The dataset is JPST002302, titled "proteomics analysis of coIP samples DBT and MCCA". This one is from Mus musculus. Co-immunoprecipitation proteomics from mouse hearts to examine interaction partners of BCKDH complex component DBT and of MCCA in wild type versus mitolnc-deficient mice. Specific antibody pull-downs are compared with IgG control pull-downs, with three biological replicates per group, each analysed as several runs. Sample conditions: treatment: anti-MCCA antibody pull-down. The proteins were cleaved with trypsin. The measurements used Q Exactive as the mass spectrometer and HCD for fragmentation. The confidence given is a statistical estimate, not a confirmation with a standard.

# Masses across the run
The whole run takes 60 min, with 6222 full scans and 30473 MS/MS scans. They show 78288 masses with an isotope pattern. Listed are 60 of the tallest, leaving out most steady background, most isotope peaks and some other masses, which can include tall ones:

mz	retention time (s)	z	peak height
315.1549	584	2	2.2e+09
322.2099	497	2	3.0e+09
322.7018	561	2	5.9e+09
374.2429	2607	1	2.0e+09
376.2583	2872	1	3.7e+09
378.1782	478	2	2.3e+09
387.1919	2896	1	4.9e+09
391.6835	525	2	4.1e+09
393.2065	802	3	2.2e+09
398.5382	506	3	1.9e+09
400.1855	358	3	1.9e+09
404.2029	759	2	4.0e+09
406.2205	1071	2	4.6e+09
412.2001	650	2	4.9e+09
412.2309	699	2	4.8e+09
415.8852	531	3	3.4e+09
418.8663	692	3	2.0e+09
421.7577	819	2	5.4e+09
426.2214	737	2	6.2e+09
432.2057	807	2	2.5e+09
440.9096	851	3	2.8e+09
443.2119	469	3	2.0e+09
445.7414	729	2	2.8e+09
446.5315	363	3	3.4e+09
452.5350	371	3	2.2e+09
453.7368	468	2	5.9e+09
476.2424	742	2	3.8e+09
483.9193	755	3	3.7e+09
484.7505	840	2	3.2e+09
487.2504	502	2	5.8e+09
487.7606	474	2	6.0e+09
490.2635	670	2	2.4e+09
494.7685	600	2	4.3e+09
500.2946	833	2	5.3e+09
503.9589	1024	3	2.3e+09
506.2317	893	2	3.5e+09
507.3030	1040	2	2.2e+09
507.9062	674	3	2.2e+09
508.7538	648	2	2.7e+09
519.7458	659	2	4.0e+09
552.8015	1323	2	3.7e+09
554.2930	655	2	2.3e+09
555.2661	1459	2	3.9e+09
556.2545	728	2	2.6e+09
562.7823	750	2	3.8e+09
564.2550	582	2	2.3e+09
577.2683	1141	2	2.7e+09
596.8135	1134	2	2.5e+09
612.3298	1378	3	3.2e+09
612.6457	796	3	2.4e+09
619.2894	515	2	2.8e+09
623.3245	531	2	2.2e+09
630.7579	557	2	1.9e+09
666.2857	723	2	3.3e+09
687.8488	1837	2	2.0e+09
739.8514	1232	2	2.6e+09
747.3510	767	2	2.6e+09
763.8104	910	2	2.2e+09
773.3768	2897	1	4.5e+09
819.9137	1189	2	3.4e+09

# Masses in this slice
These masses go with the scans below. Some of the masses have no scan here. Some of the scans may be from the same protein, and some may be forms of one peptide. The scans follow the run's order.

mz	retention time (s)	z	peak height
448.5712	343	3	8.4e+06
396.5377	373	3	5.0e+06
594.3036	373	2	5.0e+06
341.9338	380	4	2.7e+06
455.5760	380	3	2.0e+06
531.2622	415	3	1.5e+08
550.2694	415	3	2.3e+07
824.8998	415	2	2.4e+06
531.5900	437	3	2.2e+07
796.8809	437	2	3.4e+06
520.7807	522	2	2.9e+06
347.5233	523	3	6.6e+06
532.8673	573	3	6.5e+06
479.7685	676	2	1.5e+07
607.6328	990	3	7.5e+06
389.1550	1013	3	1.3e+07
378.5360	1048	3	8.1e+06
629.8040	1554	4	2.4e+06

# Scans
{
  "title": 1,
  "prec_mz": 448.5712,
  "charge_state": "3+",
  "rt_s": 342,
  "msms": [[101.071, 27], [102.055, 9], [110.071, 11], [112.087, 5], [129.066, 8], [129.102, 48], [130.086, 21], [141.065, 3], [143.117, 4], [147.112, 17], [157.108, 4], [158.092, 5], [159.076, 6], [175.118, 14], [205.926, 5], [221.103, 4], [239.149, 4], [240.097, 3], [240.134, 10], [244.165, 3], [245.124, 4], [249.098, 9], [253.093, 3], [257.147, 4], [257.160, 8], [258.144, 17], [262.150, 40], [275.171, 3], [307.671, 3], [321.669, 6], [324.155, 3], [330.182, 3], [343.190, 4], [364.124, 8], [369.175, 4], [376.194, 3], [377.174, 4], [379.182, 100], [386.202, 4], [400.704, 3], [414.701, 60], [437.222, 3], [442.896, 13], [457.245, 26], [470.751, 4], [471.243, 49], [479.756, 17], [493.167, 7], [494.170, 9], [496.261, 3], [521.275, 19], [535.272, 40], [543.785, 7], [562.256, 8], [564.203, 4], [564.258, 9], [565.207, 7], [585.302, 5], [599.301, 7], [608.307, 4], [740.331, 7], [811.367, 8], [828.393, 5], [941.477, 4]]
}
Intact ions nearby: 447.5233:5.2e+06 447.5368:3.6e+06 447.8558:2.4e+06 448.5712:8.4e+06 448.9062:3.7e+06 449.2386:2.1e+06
Assignment: RRAEEN[Deamidated]ALQQK, probability 99%
From: Desmoplakin (Dsp, E9Q557)
Peak labels: 147.112 y1, 275.171 y2, 157.108 b2++, 257.147 b4++, 321.669 b5++, 379.182 b6++, 828.393 b7, 414.701 b7++, 941.477 b8, 471.243 b8++, 535.272 b9++, 599.301 b10++, 129.102 y1-H2O, 130.086 y1-NH3, 257.160 y2-H2O, 258.144 y2-NH3, 386.202 y3-NH3, 585.302 y10-H2O++, 496.261 b4-NH3, 740.331 b6-NH3, 811.367 b7-NH3, 442.896 prec-NH3+++, 101.071 Q immonium, 102.055 E immonium, 112.087 R-NH3 immonium

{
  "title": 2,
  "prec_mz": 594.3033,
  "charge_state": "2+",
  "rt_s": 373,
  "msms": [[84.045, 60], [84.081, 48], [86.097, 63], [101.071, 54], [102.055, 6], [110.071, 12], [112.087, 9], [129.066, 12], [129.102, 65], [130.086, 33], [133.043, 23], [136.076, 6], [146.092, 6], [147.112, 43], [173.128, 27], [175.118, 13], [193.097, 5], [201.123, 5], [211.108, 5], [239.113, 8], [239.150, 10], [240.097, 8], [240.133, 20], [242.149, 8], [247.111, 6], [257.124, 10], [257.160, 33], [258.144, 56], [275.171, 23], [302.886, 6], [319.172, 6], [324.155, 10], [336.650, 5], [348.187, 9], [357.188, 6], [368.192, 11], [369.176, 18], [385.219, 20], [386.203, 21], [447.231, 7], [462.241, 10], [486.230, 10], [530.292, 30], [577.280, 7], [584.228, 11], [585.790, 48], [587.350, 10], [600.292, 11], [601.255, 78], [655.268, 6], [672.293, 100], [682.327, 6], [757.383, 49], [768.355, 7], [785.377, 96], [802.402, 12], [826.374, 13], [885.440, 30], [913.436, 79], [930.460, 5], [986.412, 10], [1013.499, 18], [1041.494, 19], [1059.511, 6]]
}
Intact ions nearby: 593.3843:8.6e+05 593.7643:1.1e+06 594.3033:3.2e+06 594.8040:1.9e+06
Relative to scan 1, this peptide measures about 156.10 Da lighter. Shared peaks include scan 1's y1 and y2. Shifted by that mass, divided by the ion's charge: that scan's b7 to 672.293 (b6 here), b7++ to 336.650 (b6++ here), b8 to 785.377 (b7 here).
Assignment: RAEEN[Deamidated]ALQQK, probability 99%
From: Desmoplakin (Dsp, E9Q557)
Peak labels: 147.112 y1, 275.171 y2, 587.350 y5, 357.188 b3, 486.230 b4, 601.255 b5, 672.293 b6, 336.650 b6++, 785.377 b7, 913.436 b8, 1041.494 b9, 129.102 y1-H2O, 130.086 y1-NH3, 257.160 y2-H2O, 258.144 y2-NH3, 385.219 y3-H2O, 386.203 y3-NH3, 584.228 b5-NH3, 655.268 b6-NH3, 768.355 b7-NH3, 757.383 a7, 885.440 a8, 1013.499 a9, 585.790 prec-NH3++, 242.149 internal-LQ, 257.124 internal-QQ, 84.045 E-H2O immonium, 84.081 K-NH3 immonium, 86.097 L/I immonium, 101.071 Q immonium, 102.055 E immonium, 112.087 R-NH3 immonium

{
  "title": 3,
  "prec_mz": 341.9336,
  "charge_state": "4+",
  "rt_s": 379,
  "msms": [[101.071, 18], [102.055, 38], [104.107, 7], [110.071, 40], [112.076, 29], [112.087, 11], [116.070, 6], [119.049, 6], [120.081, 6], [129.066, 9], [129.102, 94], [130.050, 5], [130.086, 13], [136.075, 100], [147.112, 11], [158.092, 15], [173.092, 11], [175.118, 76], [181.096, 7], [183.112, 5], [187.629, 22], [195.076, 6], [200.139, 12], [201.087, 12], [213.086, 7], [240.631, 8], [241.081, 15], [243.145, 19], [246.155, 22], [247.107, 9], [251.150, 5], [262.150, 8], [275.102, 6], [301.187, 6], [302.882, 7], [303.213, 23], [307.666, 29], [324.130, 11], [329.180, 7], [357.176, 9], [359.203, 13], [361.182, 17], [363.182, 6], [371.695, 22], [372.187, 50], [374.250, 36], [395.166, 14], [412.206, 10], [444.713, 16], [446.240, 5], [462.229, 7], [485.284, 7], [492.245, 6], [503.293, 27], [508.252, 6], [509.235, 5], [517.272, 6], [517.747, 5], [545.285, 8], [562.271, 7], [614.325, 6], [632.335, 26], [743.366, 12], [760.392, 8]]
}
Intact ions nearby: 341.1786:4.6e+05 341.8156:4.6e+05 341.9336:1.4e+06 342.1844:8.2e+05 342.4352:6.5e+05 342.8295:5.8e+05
Assignment: LKAEYQEEAKR, probability 99%
From: Desmoplakin (Dsp, E9Q557)
Peak labels: 175.118 y1, 303.213 y2, 374.250 y3, 187.629 y3++, 503.293 y4, 632.335 y5, 760.392 y6, 462.229 y7++, 562.271 y9++, 158.092 y1-NH3, 485.284 y4-H2O, 243.145 y4-H2O++, 614.325 y5-H2O, 307.666 y5-H2O++, 743.366 y6-NH3, 371.695 y6-H2O++, 372.187 y6-NH3++, 517.747 y8-H2O++, 173.092 internal-AE-CO, 200.139 internal-KA, 201.087 internal-AE, 329.180 internal-KAE, 492.245 internal-KAEY, 101.071 Q immonium, 102.055 E immonium, 112.087 R-NH3 immonium, 136.075 Y immonium

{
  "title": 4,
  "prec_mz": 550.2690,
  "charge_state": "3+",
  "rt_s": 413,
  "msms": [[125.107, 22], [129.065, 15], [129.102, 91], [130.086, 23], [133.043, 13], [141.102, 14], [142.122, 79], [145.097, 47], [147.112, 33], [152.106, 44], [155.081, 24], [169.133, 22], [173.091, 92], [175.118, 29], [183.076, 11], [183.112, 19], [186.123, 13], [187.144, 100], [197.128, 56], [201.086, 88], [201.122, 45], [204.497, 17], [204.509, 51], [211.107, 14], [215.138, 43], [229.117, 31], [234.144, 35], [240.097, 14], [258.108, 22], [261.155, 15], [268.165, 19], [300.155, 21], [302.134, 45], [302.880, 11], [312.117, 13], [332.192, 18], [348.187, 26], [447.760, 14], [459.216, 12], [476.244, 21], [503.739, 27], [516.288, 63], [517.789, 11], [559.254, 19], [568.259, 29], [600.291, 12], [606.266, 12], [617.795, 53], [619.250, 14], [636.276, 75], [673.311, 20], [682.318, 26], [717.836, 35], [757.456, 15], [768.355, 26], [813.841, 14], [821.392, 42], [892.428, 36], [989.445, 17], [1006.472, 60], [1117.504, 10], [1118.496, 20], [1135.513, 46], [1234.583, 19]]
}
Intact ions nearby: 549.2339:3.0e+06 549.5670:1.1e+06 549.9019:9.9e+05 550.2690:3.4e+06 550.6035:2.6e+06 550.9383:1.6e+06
Assignment: LTAEVENAK[Carbamidomethyl]C[Carbamidomethyl]QNSK, probability 90%
Peak labels: 147.112 y1, 234.144 y2, 348.187 y3, 476.244 y4, 636.276 y5, 821.392 y6, 892.428 y7, 1006.472 y8, 503.739 y8++, 1135.513 y9, 568.259 y9++, 1234.583 y10, 617.795 y10++, 682.318 y11++, 717.836 y12++, 768.355 y13++, 215.138 b2, 129.102 y1-H2O, 130.086 y1-NH3, 459.216 y4-NH3, 619.250 y5-NH3, 989.445 y8-NH3, 1117.504 y9-H2O, 1118.496 y9-NH3, 559.254 y9-H2O++, 673.311 y11-H2O++, 197.128 b2-H2O, 268.165 b3-H2O, 187.144 a2, 145.097 internal-TA-CO, 155.081 internal-TA-H2O, 173.091 internal-TA, 183.076 internal-AE-H2O, 201.086 internal-AE, 201.122 internal-EV-CO, 211.107 internal-EV-H2O, 229.117 internal-EV, 300.155 internal-AEV, 302.134 internal-TAE, 133.043 C(cam) immonium

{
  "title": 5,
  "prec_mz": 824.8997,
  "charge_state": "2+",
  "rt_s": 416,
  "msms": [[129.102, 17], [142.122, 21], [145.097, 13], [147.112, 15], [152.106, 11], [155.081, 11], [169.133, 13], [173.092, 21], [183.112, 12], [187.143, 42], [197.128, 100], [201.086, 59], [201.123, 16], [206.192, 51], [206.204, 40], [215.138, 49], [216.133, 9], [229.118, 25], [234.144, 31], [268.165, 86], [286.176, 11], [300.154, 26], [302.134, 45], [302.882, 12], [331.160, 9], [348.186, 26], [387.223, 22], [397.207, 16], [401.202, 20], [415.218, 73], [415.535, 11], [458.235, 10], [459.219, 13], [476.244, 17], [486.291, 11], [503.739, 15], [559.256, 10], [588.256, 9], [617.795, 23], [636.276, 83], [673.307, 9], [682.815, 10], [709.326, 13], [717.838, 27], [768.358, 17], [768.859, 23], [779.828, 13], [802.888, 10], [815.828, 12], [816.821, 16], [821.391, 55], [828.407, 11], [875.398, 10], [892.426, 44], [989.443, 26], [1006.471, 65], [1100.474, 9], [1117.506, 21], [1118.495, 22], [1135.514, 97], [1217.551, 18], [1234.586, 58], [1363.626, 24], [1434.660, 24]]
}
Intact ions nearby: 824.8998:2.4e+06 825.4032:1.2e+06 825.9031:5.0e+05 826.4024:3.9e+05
The same neutral mass as scan 4, at another charge and at about the same time. Recurring here: scan 4's y7, y8, y8++, y9, y10, y10++, y12++ and y13++.
Assignment: LTAEVENAK[Carbamidomethyl]C[Carbamidomethyl]QNSK, probability 90%
Peak labels: 147.112 y1, 234.144 y2, 348.186 y3, 476.244 y4, 636.276 y5, 821.391 y6, 892.426 y7, 1006.471 y8, 503.739 y8++, 1135.514 y9, 1234.586 y10, 617.795 y10++, 1363.626 y11, 1434.660 y12, 717.838 y12++, 768.358 y13++, 215.138 b2, 286.176 b3, 415.218 b4, 828.407 b8, 129.102 y1-H2O, 216.133 y2-H2O, 331.160 y3-NH3, 458.235 y4-H2O, 459.219 y4-NH3, 875.398 y7-NH3, 989.443 y8-NH3, 1117.506 y9-H2O, 1118.495 y9-NH3, 559.256 y9-H2O++, 1217.551 y10-NH3, 673.307 y11-H2O++, 709.326 y12-NH3++, 197.128 b2-H2O, 268.165 b3-H2O, 397.207 b4-H2O, 187.143 a2, 387.223 a4, 145.097 internal-TA-CO, 155.081 internal-TA-H2O, 173.092 internal-TA, 201.086 internal-AE, 201.123 internal-EV-CO, 229.118 internal-EV, 300.154 internal-AEV, 302.134 internal-TAE, 401.202 internal-TAEV, 588.256 internal-K[Carbamidomethyl]C[Carbamidomethyl]QN, 768.859 y13++ M+1

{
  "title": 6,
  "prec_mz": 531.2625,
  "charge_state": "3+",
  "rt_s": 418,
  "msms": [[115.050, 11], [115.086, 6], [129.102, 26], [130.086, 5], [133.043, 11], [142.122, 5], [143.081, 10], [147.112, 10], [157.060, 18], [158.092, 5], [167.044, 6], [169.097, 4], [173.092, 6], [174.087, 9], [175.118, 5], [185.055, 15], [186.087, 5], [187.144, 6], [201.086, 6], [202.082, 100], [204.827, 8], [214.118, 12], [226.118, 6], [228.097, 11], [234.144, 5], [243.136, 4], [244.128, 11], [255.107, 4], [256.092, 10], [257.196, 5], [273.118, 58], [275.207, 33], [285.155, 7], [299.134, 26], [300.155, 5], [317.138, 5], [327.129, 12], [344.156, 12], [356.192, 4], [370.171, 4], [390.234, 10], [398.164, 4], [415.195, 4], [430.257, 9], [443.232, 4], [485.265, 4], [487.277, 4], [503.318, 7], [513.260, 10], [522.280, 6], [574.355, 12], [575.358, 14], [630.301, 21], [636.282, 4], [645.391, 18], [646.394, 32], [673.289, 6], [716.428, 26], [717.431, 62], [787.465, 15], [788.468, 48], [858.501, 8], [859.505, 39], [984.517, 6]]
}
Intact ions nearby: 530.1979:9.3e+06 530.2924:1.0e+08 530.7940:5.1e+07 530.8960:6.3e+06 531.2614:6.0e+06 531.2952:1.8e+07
Relative to scan 5, this peptide measures about 57.02 Da lighter. Recurring here: scan 5's y1, y2 and y5.
Assignment: LTAEVENAKC[Carbamidomethyl]QNSK, probability 60%; or something else, probability 40%
Peak labels: 147.112 y1, 234.144 y2, 636.282 y5, 129.102 y1-H2O, 130.086 y1-NH3, 187.144 a2, 133.043 C(cam) immonium
Another precursor seems to contribute: SNAAAAALDKK, 2+, precursor 530.29. Ions: 202.082 b2, 273.118 b3, 275.207 y2, 344.156 b4, 390.234 y3, 415.195 b5, 503.318 y4, 574.355 y5, 645.391 y6, 716.428 y7, 787.465 y8, 858.501 y9

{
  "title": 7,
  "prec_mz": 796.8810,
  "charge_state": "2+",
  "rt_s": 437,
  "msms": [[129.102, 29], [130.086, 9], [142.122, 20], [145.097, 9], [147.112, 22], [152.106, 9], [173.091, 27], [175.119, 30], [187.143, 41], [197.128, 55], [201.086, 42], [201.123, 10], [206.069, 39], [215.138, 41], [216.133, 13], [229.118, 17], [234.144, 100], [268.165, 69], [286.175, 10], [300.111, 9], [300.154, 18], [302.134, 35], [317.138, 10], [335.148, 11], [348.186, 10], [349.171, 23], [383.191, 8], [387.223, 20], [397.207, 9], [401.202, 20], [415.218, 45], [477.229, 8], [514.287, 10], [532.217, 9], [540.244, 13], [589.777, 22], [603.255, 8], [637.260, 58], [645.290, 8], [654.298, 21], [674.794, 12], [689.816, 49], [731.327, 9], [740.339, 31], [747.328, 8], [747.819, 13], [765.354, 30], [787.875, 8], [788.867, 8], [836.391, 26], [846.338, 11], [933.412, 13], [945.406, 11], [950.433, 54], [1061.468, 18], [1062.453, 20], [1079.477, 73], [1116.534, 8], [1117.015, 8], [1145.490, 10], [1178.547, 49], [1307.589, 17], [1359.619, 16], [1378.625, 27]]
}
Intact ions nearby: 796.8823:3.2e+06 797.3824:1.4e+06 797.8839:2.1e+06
Compared with scan 5, the neutral mass is about 56.04 Da lighter. The peaks in common include scan 5's b2, b3, b4, y1 and y2. Shifted by that mass: that scan's y6 to 765.354, y7 to 836.391, y8 to 950.433, y9 to 1079.477, y10 to 1178.547.
Assignment: LTAEVENAKC[Carbamidomethyl]QN[Deamidated]SK, probability 95%
Peak labels: 147.112 y1, 234.144 y2, 349.171 y3, 477.229 y4, 637.260 y5, 765.354 y6, 836.391 y7, 950.433 y8, 1079.477 y9, 540.244 y9++, 1178.547 y10, 589.777 y10++, 1307.589 y11, 654.298 y11++, 1378.625 y12, 689.816 y12++, 740.339 y13++, 215.138 b2, 286.175 b3, 415.218 b4, 514.287 b5, 1116.534 b10, 1359.619 b12, 129.102 y1-H2O, 130.086 y1-NH3, 216.133 y2-H2O, 933.412 y8-NH3, 1061.468 y9-H2O, 1062.453 y9-NH3, 645.290 y11-H2O++, 197.128 b2-H2O, 268.165 b3-H2O, 397.207 b4-H2O, 187.143 a2, 387.223 a4, 787.875 prec-H2O++, 145.097 internal-TA-CO, 173.091 internal-TA, 201.086 internal-AE, 201.123 internal-EV-CO, 229.118 internal-EV, 300.154 internal-AEV, 302.134 internal-TAE, 401.202 internal-TAEV, 532.217 internal-KC[Carbamidomethyl]QN[Deamidated]

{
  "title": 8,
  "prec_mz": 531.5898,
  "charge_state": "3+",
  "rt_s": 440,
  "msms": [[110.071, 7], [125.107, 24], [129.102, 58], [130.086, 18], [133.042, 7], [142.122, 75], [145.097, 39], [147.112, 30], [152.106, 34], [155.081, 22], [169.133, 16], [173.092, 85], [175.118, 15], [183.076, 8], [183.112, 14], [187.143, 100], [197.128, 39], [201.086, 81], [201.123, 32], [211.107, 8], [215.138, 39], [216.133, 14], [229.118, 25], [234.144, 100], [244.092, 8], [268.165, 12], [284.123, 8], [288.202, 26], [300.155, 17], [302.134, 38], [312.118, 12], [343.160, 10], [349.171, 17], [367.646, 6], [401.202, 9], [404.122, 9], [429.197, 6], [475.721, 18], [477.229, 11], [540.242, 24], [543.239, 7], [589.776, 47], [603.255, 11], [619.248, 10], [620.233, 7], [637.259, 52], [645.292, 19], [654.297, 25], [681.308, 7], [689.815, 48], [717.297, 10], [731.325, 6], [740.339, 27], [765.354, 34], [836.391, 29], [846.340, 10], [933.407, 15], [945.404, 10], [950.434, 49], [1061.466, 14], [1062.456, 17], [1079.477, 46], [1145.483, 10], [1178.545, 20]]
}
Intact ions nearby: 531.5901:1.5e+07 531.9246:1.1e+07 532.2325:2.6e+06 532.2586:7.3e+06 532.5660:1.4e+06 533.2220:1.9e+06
Same neutral mass as scan 7, in a different charge state and at about the same time. The peaks in common include that scan's y8, y9, y9++, y10, y10++, y11++, y12++ and y13++.
Assignment: LTAEVENAKC[Carbamidomethyl]QN[Deamidated]SK, probability 98%
Peak labels: 147.112 y1, 234.144 y2, 349.171 y3, 477.229 y4, 637.259 y5, 765.354 y6, 836.391 y7, 950.434 y8, 475.721 y8++, 1079.477 y9, 540.242 y9++, 1178.545 y10, 589.776 y10++, 654.297 y11++, 689.815 y12++, 740.339 y13++, 215.138 b2, 129.102 y1-H2O, 130.086 y1-NH3, 216.133 y2-H2O, 619.248 y5-H2O, 620.233 y5-NH3, 933.407 y8-NH3, 1061.466 y9-H2O, 1062.456 y9-NH3, 645.292 y11-H2O++, 681.308 y12-NH3++, 197.128 b2-H2O, 268.165 b3-H2O, 187.143 a2, 145.097 internal-TA-CO, 155.081 internal-TA-H2O, 173.092 internal-TA, 183.076 internal-AE-H2O, 201.086 internal-AE, 201.123 internal-EV-CO, 211.107 internal-EV-H2O, 229.118 internal-EV, 244.092 internal-EN, 284.123 internal-TAE-H2O, 300.155 internal-AEV, 302.134 internal-TAE, 343.160 internal-VEN, 401.202 internal-TAEV, 404.122 internal-C[Carbamidomethyl]QN[Deamidated], 429.197 internal-AEVE, 133.042 C(cam) immonium

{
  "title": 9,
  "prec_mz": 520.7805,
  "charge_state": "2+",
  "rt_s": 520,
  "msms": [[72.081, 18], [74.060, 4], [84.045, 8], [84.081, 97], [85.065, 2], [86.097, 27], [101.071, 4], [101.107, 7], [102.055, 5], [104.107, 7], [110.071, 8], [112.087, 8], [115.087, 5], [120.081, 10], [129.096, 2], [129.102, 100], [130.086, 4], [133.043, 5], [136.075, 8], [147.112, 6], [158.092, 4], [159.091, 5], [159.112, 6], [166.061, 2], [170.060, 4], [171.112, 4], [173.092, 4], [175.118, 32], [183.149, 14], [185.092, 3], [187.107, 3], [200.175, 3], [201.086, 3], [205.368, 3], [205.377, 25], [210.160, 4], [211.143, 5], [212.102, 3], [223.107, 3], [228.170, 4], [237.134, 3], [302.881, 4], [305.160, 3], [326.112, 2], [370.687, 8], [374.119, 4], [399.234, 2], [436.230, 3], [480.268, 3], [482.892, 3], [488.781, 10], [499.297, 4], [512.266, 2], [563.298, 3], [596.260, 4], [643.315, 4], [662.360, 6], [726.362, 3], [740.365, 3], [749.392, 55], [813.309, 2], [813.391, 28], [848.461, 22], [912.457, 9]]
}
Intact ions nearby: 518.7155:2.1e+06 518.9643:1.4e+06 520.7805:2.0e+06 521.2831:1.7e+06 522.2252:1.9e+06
Assignment: KVSYM[Oxidation]QLR, probability 99%
From: Desmoplakin (Dsp, E9Q557)
Peak labels: 175.118 y1, 563.298 y4, 726.362 y5, 813.391 y6, 912.457 y7, 228.170 b2, 158.092 y1-NH3, 399.234 y3-NH3, 499.297 y4-CH4SO, 662.360 y5-CH4SO, 749.392 y6-CH4SO, 848.461 y7-CH4SO, 210.160 b2-H2O, 211.143 b2-NH3, 101.107 a1, 200.175 a2, 488.781 prec-CH4SO++, 512.266 prec-NH3++, 72.081 V immonium, 84.045 Q-NH3 immonium, 84.081 K-NH3 immonium, 86.097 L/I immonium, 101.071 Q immonium, 112.087 R-NH3 immonium, 136.075 Y immonium

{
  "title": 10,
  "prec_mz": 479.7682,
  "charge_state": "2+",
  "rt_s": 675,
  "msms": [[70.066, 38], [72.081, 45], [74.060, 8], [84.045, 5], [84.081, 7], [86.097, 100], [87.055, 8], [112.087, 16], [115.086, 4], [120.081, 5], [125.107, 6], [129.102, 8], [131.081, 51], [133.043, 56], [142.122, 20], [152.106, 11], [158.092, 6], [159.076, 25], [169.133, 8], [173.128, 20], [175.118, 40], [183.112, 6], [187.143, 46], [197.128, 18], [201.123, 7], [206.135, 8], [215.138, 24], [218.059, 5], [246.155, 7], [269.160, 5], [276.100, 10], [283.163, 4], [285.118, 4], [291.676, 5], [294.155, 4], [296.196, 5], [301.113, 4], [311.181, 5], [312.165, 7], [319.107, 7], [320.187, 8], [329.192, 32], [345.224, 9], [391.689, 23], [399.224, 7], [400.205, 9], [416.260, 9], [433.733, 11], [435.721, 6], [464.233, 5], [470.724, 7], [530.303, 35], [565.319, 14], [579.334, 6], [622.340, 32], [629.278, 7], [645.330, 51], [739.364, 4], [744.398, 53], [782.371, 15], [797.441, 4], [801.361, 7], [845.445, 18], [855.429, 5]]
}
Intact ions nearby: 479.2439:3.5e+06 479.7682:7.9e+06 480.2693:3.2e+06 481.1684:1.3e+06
Assignment: LTVDNAVAR, probability 99%
From: Desmoplakin (Dsp, E9Q557)
Peak labels: 175.118 y1, 246.155 y2, 345.224 y3, 416.260 y4, 530.303 y5, 645.330 y6, 744.398 y7, 845.445 y8, 215.138 b2, 158.092 y1-NH3, 197.128 b2-H2O, 296.196 b3-H2O, 187.143 a2, 173.128 internal-TV-CO, 183.112 internal-TV-H2O, 201.123 internal-TV, 301.113 internal-DNA, 72.081 V immonium, 74.060 T immonium, 86.097 L/I immonium, 87.055 N immonium, 112.087 R-NH3 immonium

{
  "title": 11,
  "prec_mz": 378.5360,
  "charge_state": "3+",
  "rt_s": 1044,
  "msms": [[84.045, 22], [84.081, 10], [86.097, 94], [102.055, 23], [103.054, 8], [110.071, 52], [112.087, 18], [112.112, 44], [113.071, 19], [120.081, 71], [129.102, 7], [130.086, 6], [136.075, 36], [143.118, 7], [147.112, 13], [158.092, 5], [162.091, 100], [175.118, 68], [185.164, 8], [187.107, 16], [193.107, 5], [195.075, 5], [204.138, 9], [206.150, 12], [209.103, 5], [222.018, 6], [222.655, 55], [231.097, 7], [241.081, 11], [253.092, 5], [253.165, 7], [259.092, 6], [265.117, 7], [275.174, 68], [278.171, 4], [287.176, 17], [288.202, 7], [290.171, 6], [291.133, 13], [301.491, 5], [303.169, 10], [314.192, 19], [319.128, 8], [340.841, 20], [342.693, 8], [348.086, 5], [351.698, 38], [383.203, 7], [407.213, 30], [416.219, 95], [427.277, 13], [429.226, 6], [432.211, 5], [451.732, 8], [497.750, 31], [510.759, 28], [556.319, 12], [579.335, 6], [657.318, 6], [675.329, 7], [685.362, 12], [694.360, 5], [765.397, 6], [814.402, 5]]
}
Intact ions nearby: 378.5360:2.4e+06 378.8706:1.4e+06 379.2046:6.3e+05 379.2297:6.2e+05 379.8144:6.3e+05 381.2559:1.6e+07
Assignment: [Delta:H(2)C(2)]-EYEIERLR, probability 70%; or [Delta:H(2)C(2)]-EYIEERLR, probability 15%; or something else, probability 15%
The order of two neighbouring residues is in doubt.
From: Desmoplakin (Dsp, E9Q557), if the peptide is right
Peak labels for the first candidate: 175.118 y1, 288.202 y2, 222.655 y3++, 287.176 y4++, 319.128 b2, 158.092 y1-NH3, 427.277 y3-NH3, 556.319 y4-NH3, 278.171 y4-H2O++, 291.133 a2, 84.045 E-H2O immonium, 86.097 L/I immonium, 102.055 E immonium, 112.087 R-NH3 immonium, 136.075 Y immonium

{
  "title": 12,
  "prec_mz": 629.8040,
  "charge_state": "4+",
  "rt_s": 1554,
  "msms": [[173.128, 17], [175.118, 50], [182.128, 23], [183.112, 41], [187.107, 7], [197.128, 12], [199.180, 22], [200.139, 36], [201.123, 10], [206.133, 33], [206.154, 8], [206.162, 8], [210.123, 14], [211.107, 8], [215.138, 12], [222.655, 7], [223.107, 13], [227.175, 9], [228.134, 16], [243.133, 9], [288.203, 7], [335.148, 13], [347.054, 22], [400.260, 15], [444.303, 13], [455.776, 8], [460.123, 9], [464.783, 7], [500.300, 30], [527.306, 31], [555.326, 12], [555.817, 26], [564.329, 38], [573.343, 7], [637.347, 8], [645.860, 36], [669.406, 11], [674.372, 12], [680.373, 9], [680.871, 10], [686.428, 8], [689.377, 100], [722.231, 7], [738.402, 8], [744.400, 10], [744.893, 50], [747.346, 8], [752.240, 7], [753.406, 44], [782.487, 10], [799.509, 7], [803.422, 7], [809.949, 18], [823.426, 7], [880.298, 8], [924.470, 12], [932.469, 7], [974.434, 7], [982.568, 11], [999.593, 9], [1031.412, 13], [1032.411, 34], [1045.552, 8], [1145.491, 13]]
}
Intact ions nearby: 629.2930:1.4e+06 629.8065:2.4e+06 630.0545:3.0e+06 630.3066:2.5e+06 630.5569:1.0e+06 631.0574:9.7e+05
Assignment: ELDEYFTQANDQMEIIDGLIR via the M+3 peak, probability 85%; or something else, probability 15%
From: Desmoplakin (Dsp, E9Q557)
Peak labels: 175.118 y1, 288.203 y2, 573.343 y5, 686.428 y6, 799.509 y7, 400.260 y7++, 464.783 y8++, 932.469 y16++, 243.133 b2, 555.326 y5-H2O, 669.406 y6-NH3, 782.487 y7-NH3, 455.776 y8-H2O++, 215.138 a2

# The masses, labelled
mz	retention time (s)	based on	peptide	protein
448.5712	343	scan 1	RRAEEN[Deamidated]ALQQK	Dsp
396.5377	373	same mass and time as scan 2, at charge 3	RAEEN[Deamidated]ALQQK	Dsp
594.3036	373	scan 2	RAEEN[Deamidated]ALQQK	Dsp
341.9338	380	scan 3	LKAEYQEEAKR	Dsp
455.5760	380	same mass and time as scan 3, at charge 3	LKAEYQEEAKR	Dsp
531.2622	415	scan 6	LTAEVENAKC[Carbamidomethyl]QNSK (uncertain)	-
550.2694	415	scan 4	LTAEVENAK[Carbamidomethyl]C[Carbamidomethyl]QNSK	-
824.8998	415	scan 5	LTAEVENAK[Carbamidomethyl]C[Carbamidomethyl]QNSK	-
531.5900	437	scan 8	LTAEVENAKC[Carbamidomethyl]QN[Deamidated]SK	-
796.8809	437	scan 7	LTAEVENAKC[Carbamidomethyl]QN[Deamidated]SK	-
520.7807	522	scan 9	KVSYM[Oxidation]QLR	Dsp
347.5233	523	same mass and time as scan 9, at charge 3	KVSYM[Oxidation]QLR	Dsp
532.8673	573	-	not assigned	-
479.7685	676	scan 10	LTVDNAVAR	Dsp
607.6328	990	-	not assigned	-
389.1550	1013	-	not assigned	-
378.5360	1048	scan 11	[Delta:H(2)C(2)]-EYEIERLR (uncertain)	Dsp, if the peptide is right
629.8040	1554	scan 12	ELDEYFTQANDQMEIIDGLIR via the M+3 peak	Dsp

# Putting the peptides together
- Scans 1, 2, 3, 9, 10 and 12: 6 peptides of Desmoplakin (Dsp, E9Q557). These scans cover residues 118-138, 1280-1290, 1342-1352, 2079-2087 and 2192-2199 of its 2883 residues. Scan 11 may belong here too.